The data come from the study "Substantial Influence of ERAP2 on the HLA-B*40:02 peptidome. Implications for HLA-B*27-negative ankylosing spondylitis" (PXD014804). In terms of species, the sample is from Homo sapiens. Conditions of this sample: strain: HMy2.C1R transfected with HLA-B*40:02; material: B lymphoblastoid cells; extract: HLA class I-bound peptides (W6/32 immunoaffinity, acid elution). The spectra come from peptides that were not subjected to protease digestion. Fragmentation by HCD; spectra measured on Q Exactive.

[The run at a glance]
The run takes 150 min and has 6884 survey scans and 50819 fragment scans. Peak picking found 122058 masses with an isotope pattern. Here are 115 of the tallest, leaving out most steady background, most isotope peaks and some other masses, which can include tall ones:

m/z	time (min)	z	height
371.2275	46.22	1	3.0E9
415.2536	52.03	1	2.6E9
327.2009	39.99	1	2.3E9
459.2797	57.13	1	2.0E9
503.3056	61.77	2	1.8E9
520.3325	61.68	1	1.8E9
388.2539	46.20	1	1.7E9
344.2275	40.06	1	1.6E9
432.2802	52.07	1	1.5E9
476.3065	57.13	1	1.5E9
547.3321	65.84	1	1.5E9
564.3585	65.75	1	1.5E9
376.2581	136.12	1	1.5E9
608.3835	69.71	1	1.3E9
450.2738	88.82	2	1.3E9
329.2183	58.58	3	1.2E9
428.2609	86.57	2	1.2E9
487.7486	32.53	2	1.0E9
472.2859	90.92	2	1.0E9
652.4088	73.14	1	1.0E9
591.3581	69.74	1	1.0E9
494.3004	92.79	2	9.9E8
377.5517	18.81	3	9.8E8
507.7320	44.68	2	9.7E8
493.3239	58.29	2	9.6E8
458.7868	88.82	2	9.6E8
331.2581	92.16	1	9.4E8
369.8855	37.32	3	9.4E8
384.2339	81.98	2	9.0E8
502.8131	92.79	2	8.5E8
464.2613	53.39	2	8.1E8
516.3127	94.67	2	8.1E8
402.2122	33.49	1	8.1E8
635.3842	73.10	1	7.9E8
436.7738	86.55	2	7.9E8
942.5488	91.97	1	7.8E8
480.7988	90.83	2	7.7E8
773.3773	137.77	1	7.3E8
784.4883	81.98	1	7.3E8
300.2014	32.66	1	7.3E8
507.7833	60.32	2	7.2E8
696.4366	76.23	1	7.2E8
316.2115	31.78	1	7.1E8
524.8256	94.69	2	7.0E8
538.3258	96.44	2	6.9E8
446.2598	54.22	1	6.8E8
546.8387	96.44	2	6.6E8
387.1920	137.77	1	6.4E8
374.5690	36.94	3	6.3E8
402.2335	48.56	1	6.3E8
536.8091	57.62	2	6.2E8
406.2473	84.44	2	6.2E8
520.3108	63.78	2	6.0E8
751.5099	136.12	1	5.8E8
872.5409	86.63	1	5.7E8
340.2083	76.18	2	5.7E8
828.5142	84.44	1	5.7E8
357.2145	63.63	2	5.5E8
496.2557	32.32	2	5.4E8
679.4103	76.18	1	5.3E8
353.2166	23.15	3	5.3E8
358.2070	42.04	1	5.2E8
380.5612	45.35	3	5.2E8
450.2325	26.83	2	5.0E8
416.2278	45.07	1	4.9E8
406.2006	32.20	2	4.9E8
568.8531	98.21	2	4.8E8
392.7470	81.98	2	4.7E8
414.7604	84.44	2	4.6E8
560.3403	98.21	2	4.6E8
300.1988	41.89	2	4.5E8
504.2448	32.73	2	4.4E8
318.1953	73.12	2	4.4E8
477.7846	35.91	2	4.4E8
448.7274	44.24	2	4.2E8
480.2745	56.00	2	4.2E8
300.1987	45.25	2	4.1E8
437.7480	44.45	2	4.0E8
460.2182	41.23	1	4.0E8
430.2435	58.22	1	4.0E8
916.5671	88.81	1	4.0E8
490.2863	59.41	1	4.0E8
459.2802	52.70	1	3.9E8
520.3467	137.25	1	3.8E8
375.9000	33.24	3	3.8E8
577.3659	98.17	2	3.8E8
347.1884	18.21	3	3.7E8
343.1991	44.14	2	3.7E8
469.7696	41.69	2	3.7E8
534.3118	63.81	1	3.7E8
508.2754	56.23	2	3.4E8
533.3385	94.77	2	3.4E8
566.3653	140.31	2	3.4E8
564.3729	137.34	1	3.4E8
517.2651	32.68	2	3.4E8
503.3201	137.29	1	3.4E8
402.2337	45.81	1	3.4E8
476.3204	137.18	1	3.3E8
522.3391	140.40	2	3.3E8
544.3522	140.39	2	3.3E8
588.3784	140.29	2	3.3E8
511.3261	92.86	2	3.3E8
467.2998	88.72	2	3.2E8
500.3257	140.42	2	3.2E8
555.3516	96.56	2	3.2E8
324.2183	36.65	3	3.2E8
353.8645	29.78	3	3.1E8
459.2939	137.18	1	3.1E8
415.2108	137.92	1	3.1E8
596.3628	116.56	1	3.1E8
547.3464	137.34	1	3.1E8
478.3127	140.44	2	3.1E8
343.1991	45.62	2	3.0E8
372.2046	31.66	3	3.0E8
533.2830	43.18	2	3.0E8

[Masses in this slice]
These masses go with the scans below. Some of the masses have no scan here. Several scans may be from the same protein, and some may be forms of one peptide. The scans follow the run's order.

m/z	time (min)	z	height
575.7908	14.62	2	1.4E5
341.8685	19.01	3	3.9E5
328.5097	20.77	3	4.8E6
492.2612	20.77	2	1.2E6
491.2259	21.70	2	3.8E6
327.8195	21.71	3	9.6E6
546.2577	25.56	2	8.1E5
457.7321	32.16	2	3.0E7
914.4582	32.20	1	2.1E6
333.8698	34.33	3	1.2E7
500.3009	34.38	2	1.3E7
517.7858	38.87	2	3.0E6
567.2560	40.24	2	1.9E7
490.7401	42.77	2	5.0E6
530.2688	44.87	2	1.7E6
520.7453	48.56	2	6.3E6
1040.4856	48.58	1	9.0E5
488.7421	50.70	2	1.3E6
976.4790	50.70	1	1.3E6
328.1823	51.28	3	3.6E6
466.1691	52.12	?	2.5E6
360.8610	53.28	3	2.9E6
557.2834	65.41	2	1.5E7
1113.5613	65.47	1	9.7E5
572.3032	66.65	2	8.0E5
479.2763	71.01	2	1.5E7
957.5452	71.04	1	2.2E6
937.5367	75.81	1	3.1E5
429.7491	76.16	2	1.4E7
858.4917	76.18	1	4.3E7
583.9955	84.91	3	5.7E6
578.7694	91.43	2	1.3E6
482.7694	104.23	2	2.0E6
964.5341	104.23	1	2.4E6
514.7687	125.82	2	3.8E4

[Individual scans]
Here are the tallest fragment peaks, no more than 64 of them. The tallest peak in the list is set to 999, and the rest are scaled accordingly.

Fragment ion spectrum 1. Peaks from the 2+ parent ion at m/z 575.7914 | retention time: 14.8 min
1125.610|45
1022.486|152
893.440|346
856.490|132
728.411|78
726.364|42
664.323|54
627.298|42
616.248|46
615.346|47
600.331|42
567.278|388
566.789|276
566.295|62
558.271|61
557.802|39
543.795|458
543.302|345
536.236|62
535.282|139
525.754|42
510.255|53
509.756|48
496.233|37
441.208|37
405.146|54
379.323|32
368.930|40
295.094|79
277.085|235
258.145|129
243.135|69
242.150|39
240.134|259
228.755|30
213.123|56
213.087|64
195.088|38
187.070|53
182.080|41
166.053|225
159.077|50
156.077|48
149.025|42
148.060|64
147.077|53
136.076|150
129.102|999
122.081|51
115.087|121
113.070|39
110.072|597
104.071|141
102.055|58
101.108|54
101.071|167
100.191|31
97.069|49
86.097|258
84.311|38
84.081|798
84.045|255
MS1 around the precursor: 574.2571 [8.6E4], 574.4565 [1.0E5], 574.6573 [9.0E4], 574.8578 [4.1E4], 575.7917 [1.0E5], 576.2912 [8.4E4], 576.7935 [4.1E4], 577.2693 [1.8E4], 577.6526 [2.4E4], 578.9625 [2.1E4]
Identified fragments: {"y1 +M(+15.99)": 166.053, "y2 +E": 295.094, "y4 +LQ": 536.236, "y7 +TQK": 893.440, "y8 +E": 1022.486, "b2 +KE": 258.145, "b5 +TQK": 615.346, "b7 +LQ": 856.490, "y2-H2O": 277.085, "y3-H2O": 405.146, "y5-CH4SO": 600.331, "b2-H2O": 240.134, "a1": 101.108, "p-CH4SO^2": 543.795, "p-H2O^2": 566.789, "p-NH3^2": 567.278, "Imm-E-H2O": 84.045, "Imm-K-NH3": 84.081, "Imm-L/I": 86.097, "Imm-Q": 101.071, "Imm-E": 102.055}
Rank 1: KETQKLQEM(+15.99)
How sure: very strong, 99%
Competing matches: none found
From: Condensin complex subunit 1 (NCAPD2, Q15021)

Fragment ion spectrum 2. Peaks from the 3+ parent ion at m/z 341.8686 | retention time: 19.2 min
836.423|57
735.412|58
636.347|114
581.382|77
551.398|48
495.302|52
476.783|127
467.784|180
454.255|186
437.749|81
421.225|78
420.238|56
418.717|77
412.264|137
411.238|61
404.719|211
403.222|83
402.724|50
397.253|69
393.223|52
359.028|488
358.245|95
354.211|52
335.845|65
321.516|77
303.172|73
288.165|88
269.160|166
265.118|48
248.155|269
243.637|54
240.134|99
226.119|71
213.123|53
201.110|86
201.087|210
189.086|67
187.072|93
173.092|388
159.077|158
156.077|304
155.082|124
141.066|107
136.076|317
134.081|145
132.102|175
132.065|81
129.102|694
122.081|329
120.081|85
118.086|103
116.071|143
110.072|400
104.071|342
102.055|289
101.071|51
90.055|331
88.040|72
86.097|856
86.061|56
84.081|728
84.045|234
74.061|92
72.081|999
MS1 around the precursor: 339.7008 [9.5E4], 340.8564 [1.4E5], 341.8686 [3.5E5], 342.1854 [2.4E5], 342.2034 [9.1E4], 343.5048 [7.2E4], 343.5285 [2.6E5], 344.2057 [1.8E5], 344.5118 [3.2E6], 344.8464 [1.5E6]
Identified fragments: {"y1 +L": 132.102, "y2 +H": 269.160, "y3 +K": 397.253, "y5 +AI": 581.382, "y7^2 +NK": 412.264, "y8^2 +E": 476.783, "b2 +AE": 201.087, "y8-H2O^2": 467.784, "b8-H2O^2": 437.749, "a2": 173.092, "Imm-E-H2O": 84.045, "Imm-K-NH3": 84.081, "Imm-L/I": 86.097, "Imm-E": 102.055, "Imm-H": 110.072}
Rank 1: AENKAIKHL
How sure: very strong, 99%
Competing matches: none found
From: 3-oxoacyl-[acyl-carrier-protein] synthase, mitochondrial (OXSM, Q9NWU1)

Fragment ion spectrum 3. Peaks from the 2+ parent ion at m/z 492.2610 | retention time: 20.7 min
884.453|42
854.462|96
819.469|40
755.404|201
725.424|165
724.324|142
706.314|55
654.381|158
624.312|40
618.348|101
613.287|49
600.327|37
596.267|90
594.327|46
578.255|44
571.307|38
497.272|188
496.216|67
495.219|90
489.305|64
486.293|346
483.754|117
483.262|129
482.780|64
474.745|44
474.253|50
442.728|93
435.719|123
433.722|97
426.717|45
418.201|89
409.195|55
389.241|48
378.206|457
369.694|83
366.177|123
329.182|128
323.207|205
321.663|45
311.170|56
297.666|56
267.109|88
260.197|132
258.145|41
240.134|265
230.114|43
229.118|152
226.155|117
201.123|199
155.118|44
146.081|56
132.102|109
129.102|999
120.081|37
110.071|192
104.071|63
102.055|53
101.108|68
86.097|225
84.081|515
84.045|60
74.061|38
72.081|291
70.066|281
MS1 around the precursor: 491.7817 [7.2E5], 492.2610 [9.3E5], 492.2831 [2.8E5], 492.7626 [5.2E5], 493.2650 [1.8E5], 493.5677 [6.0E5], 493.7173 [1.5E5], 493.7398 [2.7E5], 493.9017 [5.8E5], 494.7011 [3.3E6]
Identified fragments: {"y1 +L": 132.102, "y2 +K": 260.197, "y4 +TQ": 489.305, "y5 +E": 618.348, "y6 +H": 755.404, "y6^2": 378.206, "y7 +E": 884.453, "y7^2": 442.728, "b2 +VE": 229.118, "b3 +H": 366.177, "b4 +E": 495.219, "b5 +T": 596.267, "b6 +Q": 724.324, "b7^2 +K": 426.717, "y6-NH3^2": 369.694, "y7-H2O^2": 433.722, "b5-H2O": 578.255, "b6-H2O": 706.314, "b7-NH3^2": 418.201, "a2": 201.123, "int. TQ": 230.114, "int. EH": 267.109, "int. HETQ": 496.216, "Imm-V": 72.081, "Imm-T": 74.061, "Imm-E-H2O": 84.045, "Imm-K-NH3": 84.081, "Imm-L/I": 86.097, "Imm-K": 101.108, "Imm-E": 102.055, "Imm-H": 110.071}
Rank 1: VEHETQKL
How sure: very strong, 99%
Competing matches: none found
From: STE20-like serine/threonine-protein kinase (SLK, Q9H2G2) (or a close relative)

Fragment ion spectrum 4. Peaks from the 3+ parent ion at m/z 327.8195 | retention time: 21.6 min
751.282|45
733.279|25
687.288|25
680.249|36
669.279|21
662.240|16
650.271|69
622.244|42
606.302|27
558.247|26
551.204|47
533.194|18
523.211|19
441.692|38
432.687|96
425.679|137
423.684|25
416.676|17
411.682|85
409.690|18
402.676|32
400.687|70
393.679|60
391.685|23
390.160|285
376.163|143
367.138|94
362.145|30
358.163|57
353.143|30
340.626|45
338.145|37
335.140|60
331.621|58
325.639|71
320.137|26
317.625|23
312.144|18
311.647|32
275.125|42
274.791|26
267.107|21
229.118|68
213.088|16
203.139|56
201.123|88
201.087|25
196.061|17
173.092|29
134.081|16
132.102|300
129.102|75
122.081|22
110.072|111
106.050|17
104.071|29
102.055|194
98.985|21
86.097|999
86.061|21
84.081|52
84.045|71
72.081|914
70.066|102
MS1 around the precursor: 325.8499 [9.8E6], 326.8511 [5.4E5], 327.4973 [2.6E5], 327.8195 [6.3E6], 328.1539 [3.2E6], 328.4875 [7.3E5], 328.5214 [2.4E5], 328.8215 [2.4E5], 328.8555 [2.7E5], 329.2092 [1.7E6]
Identified fragments: {"y1 +L": 132.102, "y2 +A": 203.139, "y5 +HHE": 606.302, "y7^2 +EM(+15.99)": 441.692, "b2 +VE": 229.118, "b5 +M(+15.99)HH": 650.271, "b5^2": 325.639, "b6^2 +E": 390.160, "b7^2 +A": 425.679, "y7-CH4SO^2": 409.690, "y7-H2O^2": 432.687, "b7-H2O^2": 416.676, "a2": 201.123, "int. EA-CO": 173.092, "int. EA": 201.087, "int. HE": 267.107, "int. HH": 275.125, "int. HEA-H2O": 320.137, "int. HEA": 338.145, "int. EM(+15.99)HH": 551.204, "Imm-V": 72.081, "Imm-E-H2O": 84.045, "Imm-L/I": 86.097, "Imm-E": 102.055, "Imm-H": 110.072}
Rank 1: VEM(+15.99)HHEAL
How sure: strong, 90%
Competing matches: YEEEEVAI (very weak, 5%)
The fragments do not clearly separate these candidates.
From: Elongation factor 1-alpha 1 (EEF1A1, P68104) (or a close relative)

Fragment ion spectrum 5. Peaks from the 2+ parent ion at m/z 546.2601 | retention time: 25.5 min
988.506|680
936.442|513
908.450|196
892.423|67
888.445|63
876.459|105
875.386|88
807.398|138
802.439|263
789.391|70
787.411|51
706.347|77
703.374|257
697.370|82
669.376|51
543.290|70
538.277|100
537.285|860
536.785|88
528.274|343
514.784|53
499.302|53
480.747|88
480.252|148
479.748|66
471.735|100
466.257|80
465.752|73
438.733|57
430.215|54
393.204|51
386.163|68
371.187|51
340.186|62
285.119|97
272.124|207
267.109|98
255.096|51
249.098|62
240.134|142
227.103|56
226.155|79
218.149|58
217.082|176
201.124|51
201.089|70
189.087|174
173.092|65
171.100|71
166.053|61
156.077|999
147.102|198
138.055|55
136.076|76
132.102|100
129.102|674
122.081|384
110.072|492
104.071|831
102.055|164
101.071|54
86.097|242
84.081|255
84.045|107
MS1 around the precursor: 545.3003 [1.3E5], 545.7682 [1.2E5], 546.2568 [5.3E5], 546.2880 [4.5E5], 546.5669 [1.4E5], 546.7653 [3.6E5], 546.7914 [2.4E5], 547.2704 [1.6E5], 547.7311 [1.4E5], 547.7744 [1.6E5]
Identified fragments: {"y1 +H": 156.077, "y2 +E": 285.119, "y3 +T": 386.163, "b5": 543.290, "b6 +Y": 706.347, "b7 +T": 807.398, "b8 +E": 936.442, "y2-H2O": 267.109, "b7-H2O": 789.391, "a8": 908.450, "Imm-E-H2O": 84.045, "Imm-E": 102.055, "Imm-H": 110.072, "Imm-Y": 136.076}
Rank 1: RDAVTYTEH
How sure: strong, 90%
Competing matches: none found
From: Histone H4 (H4C1, P62805)

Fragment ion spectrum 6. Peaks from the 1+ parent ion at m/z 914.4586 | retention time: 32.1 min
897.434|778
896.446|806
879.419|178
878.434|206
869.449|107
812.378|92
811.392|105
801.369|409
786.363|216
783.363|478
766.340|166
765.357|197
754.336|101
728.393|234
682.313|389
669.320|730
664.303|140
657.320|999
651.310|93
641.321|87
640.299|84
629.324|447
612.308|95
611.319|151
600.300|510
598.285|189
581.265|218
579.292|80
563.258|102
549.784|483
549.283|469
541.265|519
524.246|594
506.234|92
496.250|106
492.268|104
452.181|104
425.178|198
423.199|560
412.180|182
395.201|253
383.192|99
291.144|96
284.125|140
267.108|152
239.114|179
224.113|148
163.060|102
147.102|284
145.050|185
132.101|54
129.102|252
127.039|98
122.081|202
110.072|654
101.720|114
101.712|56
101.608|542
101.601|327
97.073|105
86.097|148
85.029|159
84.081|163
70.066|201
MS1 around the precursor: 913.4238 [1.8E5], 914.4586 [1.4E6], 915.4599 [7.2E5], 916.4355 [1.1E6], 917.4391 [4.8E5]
Identified fragments: {"y1 +L": 132.101, "y6": 600.300, "y7 +G": 657.320, "y8 +E": 786.363, "b5": 541.265, "b6 +G": 598.285, "b7 +A": 669.320, "b8 +N": 783.363, "y7-NH3": 640.299, "b7-H2O": 651.310, "b8-H2O": 765.357, "b8-NH3": 766.340, "a7": 641.321, "p-H2O": 896.446, "p-NH3": 897.434, "int. EGP": 284.125, "Imm-P": 70.066, "Imm-K-NH3": 84.081, "Imm-L/I": 86.097}
Rank 1: KEGPEGANL
How sure: very strong, 98%
Competing matches: none found
From: CUGBP Elav-like family member 1 (CELF1, Q92879) (or a close relative)
Another precursor seems to contribute: GEVHTGTTI, 1+, precursor 914.46. Ions: b4 423.199, y5 492.268, b5 524.246, b6 581.265, y6 629.324, b7 682.313, y7 728.393

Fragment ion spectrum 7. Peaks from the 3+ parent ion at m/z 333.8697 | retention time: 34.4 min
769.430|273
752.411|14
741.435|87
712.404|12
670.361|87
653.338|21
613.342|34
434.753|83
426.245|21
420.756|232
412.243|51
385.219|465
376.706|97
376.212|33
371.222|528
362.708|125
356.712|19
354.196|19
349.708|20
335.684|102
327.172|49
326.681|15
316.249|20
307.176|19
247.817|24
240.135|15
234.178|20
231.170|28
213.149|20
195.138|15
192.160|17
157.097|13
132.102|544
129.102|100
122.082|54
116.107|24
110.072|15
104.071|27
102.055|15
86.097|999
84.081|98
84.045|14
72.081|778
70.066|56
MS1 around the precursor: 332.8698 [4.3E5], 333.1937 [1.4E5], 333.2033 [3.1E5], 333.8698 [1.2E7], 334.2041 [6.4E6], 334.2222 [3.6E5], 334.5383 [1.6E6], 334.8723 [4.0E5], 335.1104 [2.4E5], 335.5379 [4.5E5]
Identified fragments: {"y1 +L": 132.102, "y2 +V": 231.170, "b5": 613.342, "b5^2": 307.176, "b6 +G": 670.361, "b6^2": 335.684, "b7 +V": 769.430, "b7^2": 385.219, "b8^2 +V": 434.753, "b2-H2O": 240.135, "b6-NH3": 653.338, "b6-H2O^2": 326.681, "b6-NH3^2": 327.172, "b7-NH3": 752.411, "b7-H2O^2": 376.212, "b7-NH3^2": 376.706, "b8-NH3^2": 426.245, "a7": 741.435, "int. GV-CO": 129.102, "int. GV": 157.097, "Imm-V": 72.081, "Imm-E-H2O": 84.045, "Imm-K-NH3": 84.081, "Imm-L/I": 86.097, "Imm-E": 102.055}
Rank 1: KERAQGVVL
How sure: very strong, 98%
Competing matches: none found
From: Actin-related protein 2/3 complex subunit 5-like protein (ARPC5L, Q9BPX5)

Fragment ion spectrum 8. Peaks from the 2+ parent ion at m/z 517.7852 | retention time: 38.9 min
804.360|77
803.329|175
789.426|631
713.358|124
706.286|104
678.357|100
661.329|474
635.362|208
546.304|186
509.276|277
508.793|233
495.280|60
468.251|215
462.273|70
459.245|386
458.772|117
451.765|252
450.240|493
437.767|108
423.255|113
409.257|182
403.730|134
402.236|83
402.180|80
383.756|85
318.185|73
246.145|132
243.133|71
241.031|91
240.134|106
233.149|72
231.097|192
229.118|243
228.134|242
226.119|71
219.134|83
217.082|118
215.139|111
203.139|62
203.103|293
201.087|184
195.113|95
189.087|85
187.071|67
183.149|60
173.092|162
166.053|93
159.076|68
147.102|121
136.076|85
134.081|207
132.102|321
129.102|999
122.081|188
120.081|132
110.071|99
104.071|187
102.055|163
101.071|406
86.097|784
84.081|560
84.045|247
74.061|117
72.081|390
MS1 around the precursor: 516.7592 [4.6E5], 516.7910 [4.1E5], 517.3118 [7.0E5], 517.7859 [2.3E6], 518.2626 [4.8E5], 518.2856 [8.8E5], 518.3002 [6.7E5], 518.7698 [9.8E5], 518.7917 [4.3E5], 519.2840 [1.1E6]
Identified fragments: {"y2 +QV": 246.145, "b4": 546.304, "b5 +D": 661.329, "b6 +K": 789.426, "b7^2 +Q": 459.245, "y2-H2O": 228.134, "y2-NH3": 229.118, "b7-H2O^2": 450.240, "p-NH3^2": 509.276, "Imm-V": 72.081, "Imm-E-H2O": 84.045, "Imm-K-NH3": 84.081, "Imm-L/I": 86.097, "Imm-Q": 101.071, "Imm-E": 102.055, "Imm-F": 120.081}
Rank 1: REFIDKQV
How sure: weak, 60%
Competing matches: REFLDKQV (very weak, 30%)
The I/L forms fit the peaks equally well.
From: Microtubule-associated serine/threonine-protein kinase 3 (MAST3, O60307) (or a close relative)

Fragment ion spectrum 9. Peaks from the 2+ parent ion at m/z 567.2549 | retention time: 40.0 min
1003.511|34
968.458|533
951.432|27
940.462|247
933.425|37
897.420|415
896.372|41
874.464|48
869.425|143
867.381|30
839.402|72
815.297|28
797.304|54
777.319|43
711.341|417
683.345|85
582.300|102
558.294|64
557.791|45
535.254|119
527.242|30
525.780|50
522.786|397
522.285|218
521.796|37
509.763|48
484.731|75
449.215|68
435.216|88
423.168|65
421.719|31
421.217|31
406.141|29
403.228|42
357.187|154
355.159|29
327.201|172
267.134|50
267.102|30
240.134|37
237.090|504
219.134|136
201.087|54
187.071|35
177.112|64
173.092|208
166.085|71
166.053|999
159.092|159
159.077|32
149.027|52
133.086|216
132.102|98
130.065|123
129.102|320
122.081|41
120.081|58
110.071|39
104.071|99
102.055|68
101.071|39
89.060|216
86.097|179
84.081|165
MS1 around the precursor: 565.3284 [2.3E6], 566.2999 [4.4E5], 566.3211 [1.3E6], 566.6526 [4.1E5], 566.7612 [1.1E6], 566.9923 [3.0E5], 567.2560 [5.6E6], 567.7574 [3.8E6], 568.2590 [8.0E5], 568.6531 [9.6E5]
Identified fragments: {"y1 +M(+15.99)": 166.053, "y2 +A": 237.090, "y3 +W": 423.168, "y6 +PQE": 777.319, "y7 +R": 933.425, "b2 +AE": 201.087, "b3 +R": 357.187, "b5 +PQ": 582.300, "b6 +E": 711.341, "b7 +W": 897.420, "b7^2": 449.215, "b8 +A": 968.458, "b8^2": 484.731, "b8-NH3": 951.432, "a2": 173.092, "a6": 683.345, "a7": 869.425, "a8": 940.462, "p-CH4SO^2": 535.254, "int. PQE": 355.159, "Imm-Q": 101.071, "Imm-E": 102.055, "Imm-W": 159.092}
Rank 1: AERPQEWAM(+15.99)
How sure: very strong, 99%
Competing matches: none found
From: NF-kappa-B inhibitor alpha (NFKBIA, P25963)

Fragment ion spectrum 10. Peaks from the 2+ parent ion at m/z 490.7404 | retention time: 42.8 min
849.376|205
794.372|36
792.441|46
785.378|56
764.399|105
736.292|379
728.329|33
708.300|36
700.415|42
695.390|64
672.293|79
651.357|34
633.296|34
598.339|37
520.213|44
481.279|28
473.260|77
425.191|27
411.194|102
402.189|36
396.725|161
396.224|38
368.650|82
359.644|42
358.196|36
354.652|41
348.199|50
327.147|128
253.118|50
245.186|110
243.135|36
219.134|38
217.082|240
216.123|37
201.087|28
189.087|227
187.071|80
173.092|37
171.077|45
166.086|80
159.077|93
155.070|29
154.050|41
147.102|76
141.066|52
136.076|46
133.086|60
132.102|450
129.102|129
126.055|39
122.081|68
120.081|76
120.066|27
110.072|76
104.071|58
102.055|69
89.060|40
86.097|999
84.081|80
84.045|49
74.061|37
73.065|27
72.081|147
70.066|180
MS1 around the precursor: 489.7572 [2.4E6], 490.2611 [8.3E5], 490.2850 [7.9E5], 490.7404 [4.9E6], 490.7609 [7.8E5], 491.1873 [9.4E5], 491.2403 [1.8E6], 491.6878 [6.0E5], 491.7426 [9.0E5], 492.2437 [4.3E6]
Identified fragments: {"y1 +L": 132.102, "y2 +L": 245.186, "y6": 764.399, "b2 +SE": 217.082, "b4 +M(+15.99)R": 520.213, "b6 +SE": 736.292, "b6^2": 368.650, "b7 +L": 849.376, "b7^2": 425.191, "b6-CH4SO": 672.293, "b6-H2O^2": 359.644, "b7-CH4SO": 785.378, "a2": 189.087, "a6": 708.300, "int. EL": 243.135, "Imm-E-H2O": 84.045, "Imm-L/I": 86.097, "Imm-E": 102.055}
Rank 1: SEM(+15.99)RSELL
How sure: moderate, 80%
Competing matches: SEDRM(+15.99)TLL (very weak, 15%)
The fragments do not clearly separate these candidates.
From: Vesicle transport protein USE1 (USE1, Q9NZ43), if the peptide is right

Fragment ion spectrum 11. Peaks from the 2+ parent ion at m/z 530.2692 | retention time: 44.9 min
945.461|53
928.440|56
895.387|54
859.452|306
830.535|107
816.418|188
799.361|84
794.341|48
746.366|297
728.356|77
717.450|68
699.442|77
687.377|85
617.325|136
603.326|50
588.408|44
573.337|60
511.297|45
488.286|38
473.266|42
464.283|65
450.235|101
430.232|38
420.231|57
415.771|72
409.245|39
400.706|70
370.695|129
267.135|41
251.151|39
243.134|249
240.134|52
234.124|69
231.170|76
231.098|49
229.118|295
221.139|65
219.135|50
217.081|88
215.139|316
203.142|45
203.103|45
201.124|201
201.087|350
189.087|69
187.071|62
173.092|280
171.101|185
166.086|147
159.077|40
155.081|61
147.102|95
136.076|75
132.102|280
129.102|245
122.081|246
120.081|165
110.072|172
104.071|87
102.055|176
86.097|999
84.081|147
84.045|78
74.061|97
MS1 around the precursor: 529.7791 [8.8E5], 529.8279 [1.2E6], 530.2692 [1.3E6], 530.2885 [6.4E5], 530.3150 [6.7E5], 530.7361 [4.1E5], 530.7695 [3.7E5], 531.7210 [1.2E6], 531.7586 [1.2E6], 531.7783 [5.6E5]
Identified fragments: {"y1 +L": 132.102, "y2 +A": 203.142, "y4 +RE": 488.286, "y5 +E": 617.325, "y6 +E": 746.366, "y7 +I": 859.452, "y7^2": 430.232, "b2 +AE": 201.087, "b6": 728.356, "b8 +EA": 928.440, "a2": 173.092, "Imm-E-H2O": 84.045, "Imm-L/I": 86.097, "Imm-E": 102.055}
Rank 1: AEIEEREAL
How sure: strong, 95%
Competing matches: none found
From: GA-binding protein subunit beta-1 (GABPB1, Q06547)

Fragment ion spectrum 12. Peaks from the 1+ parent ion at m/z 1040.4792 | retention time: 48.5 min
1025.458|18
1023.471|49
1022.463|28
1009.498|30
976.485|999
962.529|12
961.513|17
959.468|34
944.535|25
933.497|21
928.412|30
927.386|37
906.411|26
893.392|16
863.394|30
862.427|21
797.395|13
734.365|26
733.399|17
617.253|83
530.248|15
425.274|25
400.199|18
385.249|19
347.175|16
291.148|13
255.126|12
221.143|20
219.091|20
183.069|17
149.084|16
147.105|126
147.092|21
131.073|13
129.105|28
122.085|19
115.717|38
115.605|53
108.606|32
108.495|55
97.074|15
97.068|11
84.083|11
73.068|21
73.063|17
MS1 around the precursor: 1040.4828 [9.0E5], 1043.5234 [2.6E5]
Identified fragments: {"y6": 797.395, "b3 +NER": 400.199, "y6-CH4SO": 733.399, "p-CH4SO": 976.485, "p-H2O": 1022.463, "p-NH3": 1023.471}
Rank 1: NERFTNM(+15.99)L
How sure: strong, 90%
Competing matches: none found
From: Chromatin target of PRMT1 protein (CHTOP, Q9Y3Y2)

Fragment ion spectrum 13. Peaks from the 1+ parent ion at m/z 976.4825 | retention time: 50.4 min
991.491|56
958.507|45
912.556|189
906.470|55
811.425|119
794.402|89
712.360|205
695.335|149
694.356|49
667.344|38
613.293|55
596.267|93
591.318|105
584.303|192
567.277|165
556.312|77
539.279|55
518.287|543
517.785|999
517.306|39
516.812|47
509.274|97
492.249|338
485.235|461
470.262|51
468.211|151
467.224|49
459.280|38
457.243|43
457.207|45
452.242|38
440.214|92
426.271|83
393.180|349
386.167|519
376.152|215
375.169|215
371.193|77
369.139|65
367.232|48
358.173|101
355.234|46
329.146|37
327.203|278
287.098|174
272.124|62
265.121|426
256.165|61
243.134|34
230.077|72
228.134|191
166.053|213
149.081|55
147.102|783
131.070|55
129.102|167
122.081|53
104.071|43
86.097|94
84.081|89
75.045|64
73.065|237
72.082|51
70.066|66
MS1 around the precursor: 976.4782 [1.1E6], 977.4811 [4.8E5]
Identified fragments: {"y1 +M(+15.99)": 166.053, "y2 +V": 265.121, "y3 +Q": 393.180, "y4 +V": 492.249, "y5 +V": 591.318, "b2 +ND": 230.077, "b3 +G": 287.098, "b4 +V": 386.167, "b5 +V": 485.235, "b6 +V": 584.303, "b7 +Q": 712.360, "b8 +V": 811.425, "y3-H2O": 375.169, "b4-NH3": 369.139, "b5-H2O": 467.224, "b5-NH3": 468.211, "b6-NH3": 567.277, "b7-H2O": 694.356, "b7-NH3": 695.335, "b8-NH3": 794.402, "a4": 358.173, "a5": 457.243, "a6": 556.312, "int. VQ": 228.134, "int. GVV": 256.165, "int. DGV": 272.124, "int. VVQ": 327.203, "int. GVVV": 355.234, "int. DGVV": 371.193, "int. VVVQ": 426.271, "Imm-V": 72.082}
Rank 1: NDGVVVQVM(+15.99)
How sure: strong, 90%
Competing matches: none found
From: Ras GTPase-activating protein-binding protein 1 (G3BP1, Q13283)

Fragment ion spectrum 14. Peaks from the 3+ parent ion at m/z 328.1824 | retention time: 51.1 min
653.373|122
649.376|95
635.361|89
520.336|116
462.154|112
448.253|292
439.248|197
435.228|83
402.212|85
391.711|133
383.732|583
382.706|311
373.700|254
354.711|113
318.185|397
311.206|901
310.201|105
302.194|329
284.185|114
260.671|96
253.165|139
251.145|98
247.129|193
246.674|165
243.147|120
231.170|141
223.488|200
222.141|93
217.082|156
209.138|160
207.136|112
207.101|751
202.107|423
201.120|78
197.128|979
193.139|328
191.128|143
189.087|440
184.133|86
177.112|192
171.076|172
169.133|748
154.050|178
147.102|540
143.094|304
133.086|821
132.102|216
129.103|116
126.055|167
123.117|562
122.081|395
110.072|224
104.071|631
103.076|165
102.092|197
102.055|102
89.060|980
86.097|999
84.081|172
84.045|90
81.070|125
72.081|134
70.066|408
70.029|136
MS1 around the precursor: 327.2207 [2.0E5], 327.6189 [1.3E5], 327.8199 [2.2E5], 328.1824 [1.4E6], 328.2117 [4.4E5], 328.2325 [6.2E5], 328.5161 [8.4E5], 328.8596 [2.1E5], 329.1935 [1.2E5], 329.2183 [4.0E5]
Identified fragments: {"y1 +L": 132.102, "y2 +D": 247.129, "y5 +RIH": 653.373, "y6^2 +L": 383.732, "y7^2 +E": 448.253, "b2 +SE": 217.082, "y5-H2O": 635.361, "y5-H2O^2": 318.185, "y7-H2O^2": 439.248, "a2": 189.087, "int. LRIH": 520.336, "Imm-E-H2O": 84.045, "Imm-L/I": 86.097, "Imm-E": 102.055, "Imm-H": 110.072}
Rank 1: SELRIHDL
How sure: very strong, 99%
Competing matches: none found
From: General transcription factor IIF subunit 1 (GTF2F1, P35269)

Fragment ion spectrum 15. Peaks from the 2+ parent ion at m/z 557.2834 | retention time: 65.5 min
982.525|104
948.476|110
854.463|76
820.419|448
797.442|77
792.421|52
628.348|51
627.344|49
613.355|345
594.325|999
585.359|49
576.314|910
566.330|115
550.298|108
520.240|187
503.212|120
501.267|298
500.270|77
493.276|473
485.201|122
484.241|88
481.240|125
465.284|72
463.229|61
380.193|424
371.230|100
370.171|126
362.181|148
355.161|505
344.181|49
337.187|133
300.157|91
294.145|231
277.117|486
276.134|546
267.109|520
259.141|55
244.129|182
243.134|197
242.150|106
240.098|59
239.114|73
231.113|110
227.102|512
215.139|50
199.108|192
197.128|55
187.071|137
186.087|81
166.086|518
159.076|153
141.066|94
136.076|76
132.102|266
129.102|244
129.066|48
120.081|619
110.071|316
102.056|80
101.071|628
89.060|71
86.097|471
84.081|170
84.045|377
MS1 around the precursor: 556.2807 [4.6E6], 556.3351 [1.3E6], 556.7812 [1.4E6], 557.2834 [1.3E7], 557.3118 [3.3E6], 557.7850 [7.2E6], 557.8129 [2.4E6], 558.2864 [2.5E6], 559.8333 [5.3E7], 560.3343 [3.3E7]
Identified fragments: {"y1 +F": 166.086, "y2 +Q": 294.145, "y4 +PE": 520.240, "b2 +HE": 267.109, "b3 +I": 380.193, "b4 +I": 493.276, "b5 +T": 594.325, "b7 +PE": 820.419, "b8 +Q": 948.476, "y2-H2O": 276.134, "y2-NH3": 277.117, "y4-NH3": 503.212, "b3-H2O": 362.181, "b5-H2O": 576.314, "b6-H2O^2": 337.187, "a2": 239.114, "a4": 465.284, "a5": 566.330, "a7": 792.421, "int. IT-H2O": 197.128, "int. TP": 199.108, "int. IT": 215.139, "int. PE": 227.102, "int. EI": 243.134, "int. PEQ": 355.161, "Imm-E-H2O": 84.045, "Imm-L/I": 86.097, "Imm-Q": 101.071, "Imm-E": 102.056, "Imm-H": 110.071, "Imm-F": 120.081}
Rank 1: HEIITPEQF
How sure: very strong, 99%
Competing matches: none found
From: Sister chromatid cohesion protein PDS5 homolog A (PDS5A, Q29RF7)

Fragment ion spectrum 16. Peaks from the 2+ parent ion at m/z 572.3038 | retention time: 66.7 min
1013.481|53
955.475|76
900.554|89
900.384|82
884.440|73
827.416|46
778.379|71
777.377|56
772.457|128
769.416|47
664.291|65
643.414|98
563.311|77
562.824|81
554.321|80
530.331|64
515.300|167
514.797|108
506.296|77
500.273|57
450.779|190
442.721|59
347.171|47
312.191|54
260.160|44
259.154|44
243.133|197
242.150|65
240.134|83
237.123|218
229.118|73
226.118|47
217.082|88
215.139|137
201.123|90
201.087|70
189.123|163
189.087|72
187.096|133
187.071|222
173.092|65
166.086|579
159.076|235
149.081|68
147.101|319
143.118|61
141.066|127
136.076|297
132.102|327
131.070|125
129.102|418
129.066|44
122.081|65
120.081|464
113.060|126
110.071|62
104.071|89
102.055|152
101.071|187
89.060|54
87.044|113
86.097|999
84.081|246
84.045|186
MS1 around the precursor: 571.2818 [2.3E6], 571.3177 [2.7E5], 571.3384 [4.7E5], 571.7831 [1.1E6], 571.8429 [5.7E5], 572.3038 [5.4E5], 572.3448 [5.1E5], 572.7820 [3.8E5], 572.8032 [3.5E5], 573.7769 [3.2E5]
Identified fragments: {"y1 +L": 132.102, "y2 +G": 189.123, "b2 +TL": 215.139, "b3 +P": 312.191, "b9": 955.475, "Imm-Q-NH3": 84.045, "Imm-L/I": 86.097, "Imm-Q": 101.071}
Rank 1: TLPQSSVNQGL
How sure: moderate, 80%
Competing matches: none found

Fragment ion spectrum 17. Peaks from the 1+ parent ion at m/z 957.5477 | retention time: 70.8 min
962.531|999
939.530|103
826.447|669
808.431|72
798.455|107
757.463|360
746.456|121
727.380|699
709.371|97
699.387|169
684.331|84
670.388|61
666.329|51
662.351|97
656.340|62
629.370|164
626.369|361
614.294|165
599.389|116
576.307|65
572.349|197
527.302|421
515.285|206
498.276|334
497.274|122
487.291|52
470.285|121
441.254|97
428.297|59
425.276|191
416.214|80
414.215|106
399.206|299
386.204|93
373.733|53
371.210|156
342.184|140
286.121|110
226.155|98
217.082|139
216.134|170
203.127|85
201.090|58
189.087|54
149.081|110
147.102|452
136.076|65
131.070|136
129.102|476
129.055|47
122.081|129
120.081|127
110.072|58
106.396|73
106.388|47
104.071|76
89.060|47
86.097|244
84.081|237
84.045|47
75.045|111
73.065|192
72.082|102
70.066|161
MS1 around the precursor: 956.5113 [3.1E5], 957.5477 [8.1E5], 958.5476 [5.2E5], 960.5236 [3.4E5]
Identified fragments: {"y5": 572.349, "y6 +G": 629.370, "y7 +K": 757.463, "b2 +AE": 201.090, "b4 +KG": 386.204, "b6 +PM": 614.294, "b7 +I": 727.380, "b8 +V": 826.447, "b7-H2O": 709.371, "b8-H2O": 808.431, "a7": 699.387, "a8": 798.455, "p-H2O": 939.530, "int. GPM": 286.121, "int. PMI": 342.184, "int. GPMI": 399.206, "int. KGPM": 414.215, "int. PMIV": 441.254, "Imm-P": 70.066, "Imm-V": 72.082, "Imm-E-H2O": 84.045, "Imm-K-NH3": 84.081, "Imm-L/I": 86.097}
Rank 1: AEKGPMIVL
How sure: very strong, 99%
Competing matches: none found
From: Cell division control protein 6 homolog (CDC6, Q99741)

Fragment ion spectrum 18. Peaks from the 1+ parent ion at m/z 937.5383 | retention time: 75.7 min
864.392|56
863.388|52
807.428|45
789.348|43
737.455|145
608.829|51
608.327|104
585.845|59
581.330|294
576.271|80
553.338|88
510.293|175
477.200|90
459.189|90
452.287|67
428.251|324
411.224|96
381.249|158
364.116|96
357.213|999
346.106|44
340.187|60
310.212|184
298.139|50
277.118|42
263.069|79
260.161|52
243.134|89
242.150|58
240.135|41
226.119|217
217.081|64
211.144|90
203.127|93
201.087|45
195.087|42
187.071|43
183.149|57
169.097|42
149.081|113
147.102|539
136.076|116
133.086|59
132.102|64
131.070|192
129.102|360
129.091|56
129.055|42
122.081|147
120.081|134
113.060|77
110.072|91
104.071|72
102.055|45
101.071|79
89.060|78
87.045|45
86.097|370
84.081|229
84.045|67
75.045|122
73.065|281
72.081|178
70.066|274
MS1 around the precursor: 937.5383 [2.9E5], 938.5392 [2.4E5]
Identified fragments: {"y1 +L": 132.102, "y2 +Q": 260.161, "y3 +P": 357.213, "y4 +A": 428.251, "y7 +PLV": 737.455, "b2 +AE": 201.087, "b3 +P": 298.139, "b4 +L": 411.224, "b5 +V": 510.293, "b6 +A": 581.330, "y2-H2O": 242.150, "a6": 553.338, "int. PLV": 310.212, "int. EPL": 340.187, "int. PLVA": 381.249, "Imm-P": 70.066, "Imm-V": 72.081, "Imm-E-H2O": 84.045, "Imm-L/I": 86.097, "Imm-Q": 101.071, "Imm-E": 102.055}
Rank 1: AEPLVAPQL
How sure: very strong, 99%
Competing matches: none found
From: Nucleolar GTP-binding protein 2 (GNL2, Q13823)

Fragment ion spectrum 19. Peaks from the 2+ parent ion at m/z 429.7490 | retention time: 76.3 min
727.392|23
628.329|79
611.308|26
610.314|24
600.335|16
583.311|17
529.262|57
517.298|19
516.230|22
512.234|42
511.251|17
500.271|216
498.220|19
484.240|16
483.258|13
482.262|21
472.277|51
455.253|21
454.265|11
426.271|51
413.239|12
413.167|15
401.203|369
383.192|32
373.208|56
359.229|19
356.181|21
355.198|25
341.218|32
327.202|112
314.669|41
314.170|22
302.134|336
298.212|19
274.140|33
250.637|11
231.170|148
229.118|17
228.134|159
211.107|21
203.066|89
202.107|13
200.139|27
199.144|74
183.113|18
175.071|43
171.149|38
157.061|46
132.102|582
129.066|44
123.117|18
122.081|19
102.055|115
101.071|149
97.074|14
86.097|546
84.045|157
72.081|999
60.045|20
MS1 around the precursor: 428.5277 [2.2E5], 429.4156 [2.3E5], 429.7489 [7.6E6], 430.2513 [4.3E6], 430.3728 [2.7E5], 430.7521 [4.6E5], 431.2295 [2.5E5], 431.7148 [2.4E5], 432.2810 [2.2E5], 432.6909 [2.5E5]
Identified fragments: {"y1 +L": 132.102, "y2 +V": 231.170, "y3 +Q": 359.229, "b2 +SD": 203.066, "b3 +V": 302.134, "b4 +V": 401.203, "b5 +V": 500.271, "b6 +Q": 628.329, "b7 +V": 727.392, "y3-H2O": 341.218, "b4-H2O": 383.192, "b5-H2O": 482.262, "b6-H2O": 610.314, "b6-NH3": 611.308, "a1": 60.045, "a2": 175.071, "a3": 274.140, "a4": 373.208, "a5": 472.277, "a6": 600.335, "int. VV-CO": 171.149, "int. VV": 199.144, "int. VQ-CO": 200.139, "int. VQ": 228.134, "int. VVV": 298.212, "int. DVV": 314.170, "int. VVQ": 327.202, "int. DVVV": 413.239, "int. VVVQ": 426.271, "Imm-V": 72.081, "Imm-Q-NH3": 84.045, "Imm-L/I": 86.097, "Imm-Q": 101.071}
Rank 1: SDVVVQVL
How sure: very strong, 99%
Competing matches: none found
From: Nucleolar GTP-binding protein 2 (GNL2, Q13823)

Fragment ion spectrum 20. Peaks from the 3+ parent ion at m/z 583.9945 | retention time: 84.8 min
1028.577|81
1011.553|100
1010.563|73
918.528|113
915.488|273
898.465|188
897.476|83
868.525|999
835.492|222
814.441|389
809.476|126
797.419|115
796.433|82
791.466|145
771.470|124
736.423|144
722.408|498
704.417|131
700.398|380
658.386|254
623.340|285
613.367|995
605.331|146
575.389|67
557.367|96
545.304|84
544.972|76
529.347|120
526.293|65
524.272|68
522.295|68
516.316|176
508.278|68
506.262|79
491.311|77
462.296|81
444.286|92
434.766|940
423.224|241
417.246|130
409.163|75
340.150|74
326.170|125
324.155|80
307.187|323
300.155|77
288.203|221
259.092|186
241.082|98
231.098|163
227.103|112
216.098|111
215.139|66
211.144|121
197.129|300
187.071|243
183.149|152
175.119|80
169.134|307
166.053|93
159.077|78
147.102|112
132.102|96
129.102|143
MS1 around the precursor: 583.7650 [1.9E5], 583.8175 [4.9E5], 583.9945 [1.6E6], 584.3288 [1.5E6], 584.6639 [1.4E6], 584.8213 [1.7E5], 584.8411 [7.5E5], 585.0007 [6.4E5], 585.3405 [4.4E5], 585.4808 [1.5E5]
Identified fragments: no ion series assigned
Rank 1: unidentified

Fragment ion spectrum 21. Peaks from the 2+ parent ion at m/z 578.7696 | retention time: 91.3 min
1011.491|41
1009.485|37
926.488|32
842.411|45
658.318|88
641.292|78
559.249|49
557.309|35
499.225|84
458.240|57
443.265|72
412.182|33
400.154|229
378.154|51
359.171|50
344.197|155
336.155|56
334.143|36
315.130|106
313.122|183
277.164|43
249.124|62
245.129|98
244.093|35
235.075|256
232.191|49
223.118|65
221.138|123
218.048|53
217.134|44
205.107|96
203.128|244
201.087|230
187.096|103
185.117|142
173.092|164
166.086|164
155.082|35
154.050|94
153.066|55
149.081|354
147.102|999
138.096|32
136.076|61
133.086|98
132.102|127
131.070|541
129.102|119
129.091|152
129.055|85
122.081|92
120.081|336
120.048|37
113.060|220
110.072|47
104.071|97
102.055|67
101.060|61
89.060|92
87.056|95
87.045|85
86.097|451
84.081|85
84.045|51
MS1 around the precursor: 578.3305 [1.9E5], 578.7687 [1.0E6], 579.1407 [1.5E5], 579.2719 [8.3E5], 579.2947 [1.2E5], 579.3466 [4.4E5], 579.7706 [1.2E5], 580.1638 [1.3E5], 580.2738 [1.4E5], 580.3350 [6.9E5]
Identified fragments: {"y1 +F": 166.086, "y2 +M(+15.99)": 313.122, "y3 +S": 400.154, "y4 +V": 499.225, "y7 +PFV": 842.411, "b2 +AE": 201.087, "b3 +N": 315.130, "b4 +P": 412.182, "b5 +F": 559.249, "b6 +V": 658.318, "y2-CH4SO": 249.124, "y3-CH4SO": 336.155, "b6-NH3": 641.292, "a2": 173.092, "int. VSM(+15.99)": 334.143, "int. PFV": 344.197, "int. NPF": 359.171, "int. PFVV": 443.265, "int. NPFV": 458.240, "Imm-E-H2O": 84.045, "Imm-N": 87.056, "Imm-E": 102.055, "Imm-F": 120.081}
Rank 1: AENPFVVSM(+15.99)F
How sure: very strong, 98%
Competing matches: none found
From: Microtubule-associated serine/threonine-protein kinase 3 (MAST3, O60307) (or a close relative)

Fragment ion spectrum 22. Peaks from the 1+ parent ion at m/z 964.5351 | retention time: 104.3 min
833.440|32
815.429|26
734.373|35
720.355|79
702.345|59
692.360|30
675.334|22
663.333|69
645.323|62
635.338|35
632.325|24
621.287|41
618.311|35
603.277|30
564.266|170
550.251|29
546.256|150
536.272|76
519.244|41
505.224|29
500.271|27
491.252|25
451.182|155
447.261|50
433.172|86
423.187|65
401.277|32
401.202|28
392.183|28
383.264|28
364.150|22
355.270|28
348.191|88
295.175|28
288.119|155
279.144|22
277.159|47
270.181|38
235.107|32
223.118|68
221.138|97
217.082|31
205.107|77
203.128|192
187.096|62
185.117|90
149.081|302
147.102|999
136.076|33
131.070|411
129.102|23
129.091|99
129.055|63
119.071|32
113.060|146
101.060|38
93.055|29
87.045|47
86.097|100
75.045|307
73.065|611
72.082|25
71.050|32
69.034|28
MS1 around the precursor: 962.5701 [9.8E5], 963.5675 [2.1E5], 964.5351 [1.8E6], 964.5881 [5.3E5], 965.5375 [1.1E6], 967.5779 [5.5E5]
Identified fragments: {"y4": 401.277, "b2 +SE": 217.082, "b3 +A": 288.119, "b4 +Y": 451.182, "b5 +L": 564.266, "b6 +V": 663.333, "b7 +G": 720.355, "b8 +L": 833.440, "y4-H2O": 383.264, "b4-H2O": 433.172, "b5-H2O": 546.256, "b6-H2O": 645.323, "b7-H2O": 702.345, "b8-H2O": 815.429, "a4": 423.187, "a5": 536.272, "a6": 635.338, "a7": 692.360, "int. LVG": 270.181, "int. AYL": 348.191, "int. EAY": 364.150, "int. AYLV": 447.261, "Imm-V": 72.082, "Imm-L/I": 86.097, "Imm-Y": 136.076}
Rank 1: SEAYLVGLL
How sure: very strong, 99%
Competing matches: none found
From: Histone H3.3C (H3-5, Q6NXT2)

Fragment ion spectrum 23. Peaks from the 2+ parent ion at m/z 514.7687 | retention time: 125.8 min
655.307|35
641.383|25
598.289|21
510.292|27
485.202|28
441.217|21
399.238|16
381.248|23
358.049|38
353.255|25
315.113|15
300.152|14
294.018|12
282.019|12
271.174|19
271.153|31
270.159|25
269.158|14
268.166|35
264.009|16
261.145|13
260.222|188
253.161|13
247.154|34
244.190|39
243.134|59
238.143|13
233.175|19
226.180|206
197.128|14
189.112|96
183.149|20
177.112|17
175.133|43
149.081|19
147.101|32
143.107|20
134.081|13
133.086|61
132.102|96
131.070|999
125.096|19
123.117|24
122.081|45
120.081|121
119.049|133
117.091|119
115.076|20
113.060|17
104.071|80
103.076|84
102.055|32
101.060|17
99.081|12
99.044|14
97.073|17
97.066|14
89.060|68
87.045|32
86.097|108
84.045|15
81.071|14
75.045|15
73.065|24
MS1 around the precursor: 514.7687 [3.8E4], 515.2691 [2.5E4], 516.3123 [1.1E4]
Identified fragments: {"y1 +L": 132.102, "y2 +E": 261.145, "y6": 641.383, "b4": 485.202, "b5 +L": 598.289, "b6 +G": 655.307, "y2-H2O": 243.134, "a1": 84.045, "Imm-L/I": 86.097, "Imm-E": 102.055, "Imm-F": 120.081}
Rank 1: (-17.03)-QEFPLGIEL
How sure: weak, 60%
Competing matches: LADSGPGGLEL (very weak, 15%); TGDPNLGLEL (very weak, 10%)
The fragments do not clearly separate these candidates.
From: Ankyrin repeat domain-containing protein 13C (ANKRD13C, Q8N6S4), if the peptide is right

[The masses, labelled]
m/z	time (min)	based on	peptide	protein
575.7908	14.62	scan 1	KETQKLQEM(+15.99)	NCAPD2
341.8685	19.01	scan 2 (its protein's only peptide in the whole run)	AENKAIKHL	OXSM (rests on one peptide)
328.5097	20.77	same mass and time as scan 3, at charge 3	VEHETQKL	SLK (or a close relative)
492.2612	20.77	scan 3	VEHETQKL	SLK (or a close relative)
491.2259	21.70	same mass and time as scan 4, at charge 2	VEM(+15.99)HHEAL	EEF1A1 (or a close relative)
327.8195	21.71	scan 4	VEM(+15.99)HHEAL	EEF1A1 (or a close relative)
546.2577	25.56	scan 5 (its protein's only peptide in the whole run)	RDAVTYTEH	H4C1 (rests on one peptide)
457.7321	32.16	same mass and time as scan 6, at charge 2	KEGPEGANL	CELF1 (or a close relative)
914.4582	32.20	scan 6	KEGPEGANL	CELF1 (or a close relative)
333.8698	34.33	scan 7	KERAQGVVL	ARPC5L
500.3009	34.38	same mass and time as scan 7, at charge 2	KERAQGVVL	ARPC5L
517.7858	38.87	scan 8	REFIDKQV (I or L uncertain)	MAST3 (or a close relative)
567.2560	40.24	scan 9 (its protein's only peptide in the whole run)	AERPQEWAM(+15.99)	NFKBIA (rests on one peptide)
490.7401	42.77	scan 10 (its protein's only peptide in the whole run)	SEM(+15.99)RSELL (uncertain)	USE1, if the peptide is right (rests on one peptide)
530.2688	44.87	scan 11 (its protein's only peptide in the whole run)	AEIEEREAL	GABPB1 (rests on one peptide)
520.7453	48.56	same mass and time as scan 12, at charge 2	NERFTNM(+15.99)L	CHTOP
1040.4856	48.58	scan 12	NERFTNM(+15.99)L	CHTOP
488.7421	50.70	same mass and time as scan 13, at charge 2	NDGVVVQVM(+15.99)	G3BP1
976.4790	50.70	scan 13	NDGVVVQVM(+15.99)	G3BP1
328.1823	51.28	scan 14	SELRIHDL	GTF2F1
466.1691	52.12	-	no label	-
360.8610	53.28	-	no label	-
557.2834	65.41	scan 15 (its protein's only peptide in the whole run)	HEIITPEQF	PDS5A (rests on one peptide)
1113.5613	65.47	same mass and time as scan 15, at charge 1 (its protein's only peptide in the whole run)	HEIITPEQF	PDS5A (rests on one peptide)
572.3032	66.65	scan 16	TLPQSSVNQGL (uncertain)	-
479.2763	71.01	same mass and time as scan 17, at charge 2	AEKGPMIVL	CDC6
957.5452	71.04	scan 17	AEKGPMIVL	CDC6
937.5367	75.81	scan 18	AEPLVAPQL	GNL2
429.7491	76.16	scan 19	SDVVVQVL	GNL2
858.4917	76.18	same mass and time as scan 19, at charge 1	SDVVVQVL	GNL2
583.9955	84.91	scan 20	no label	-
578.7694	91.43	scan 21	AENPFVVSM(+15.99)F	MAST3 (or a close relative)
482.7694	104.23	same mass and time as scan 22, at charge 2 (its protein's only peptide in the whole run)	SEAYLVGLL	H3-5 (rests on one peptide)
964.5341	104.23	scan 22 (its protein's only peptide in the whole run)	SEAYLVGLL	H3-5 (rests on one peptide)
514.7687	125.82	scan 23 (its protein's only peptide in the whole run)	(-17.03)-QEFPLGIEL (uncertain)	ANKRD13C, if the peptide is right (rests on one peptide)

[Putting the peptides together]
- Scans 8 and 21: 2 peptides of Microtubule-associated serine/threonine-protein kinase 3 (MAST3, O60307). These scans cover residues 422-431 and 533-540 of its 1309 residues. Each could also come from a close relative.
- Scans 18 and 19: 2 peptides of Nucleolar GTP-binding protein 2 (GNL2, Q13823). These scans cover residues 217-224 and 465-473 of its 731 residues.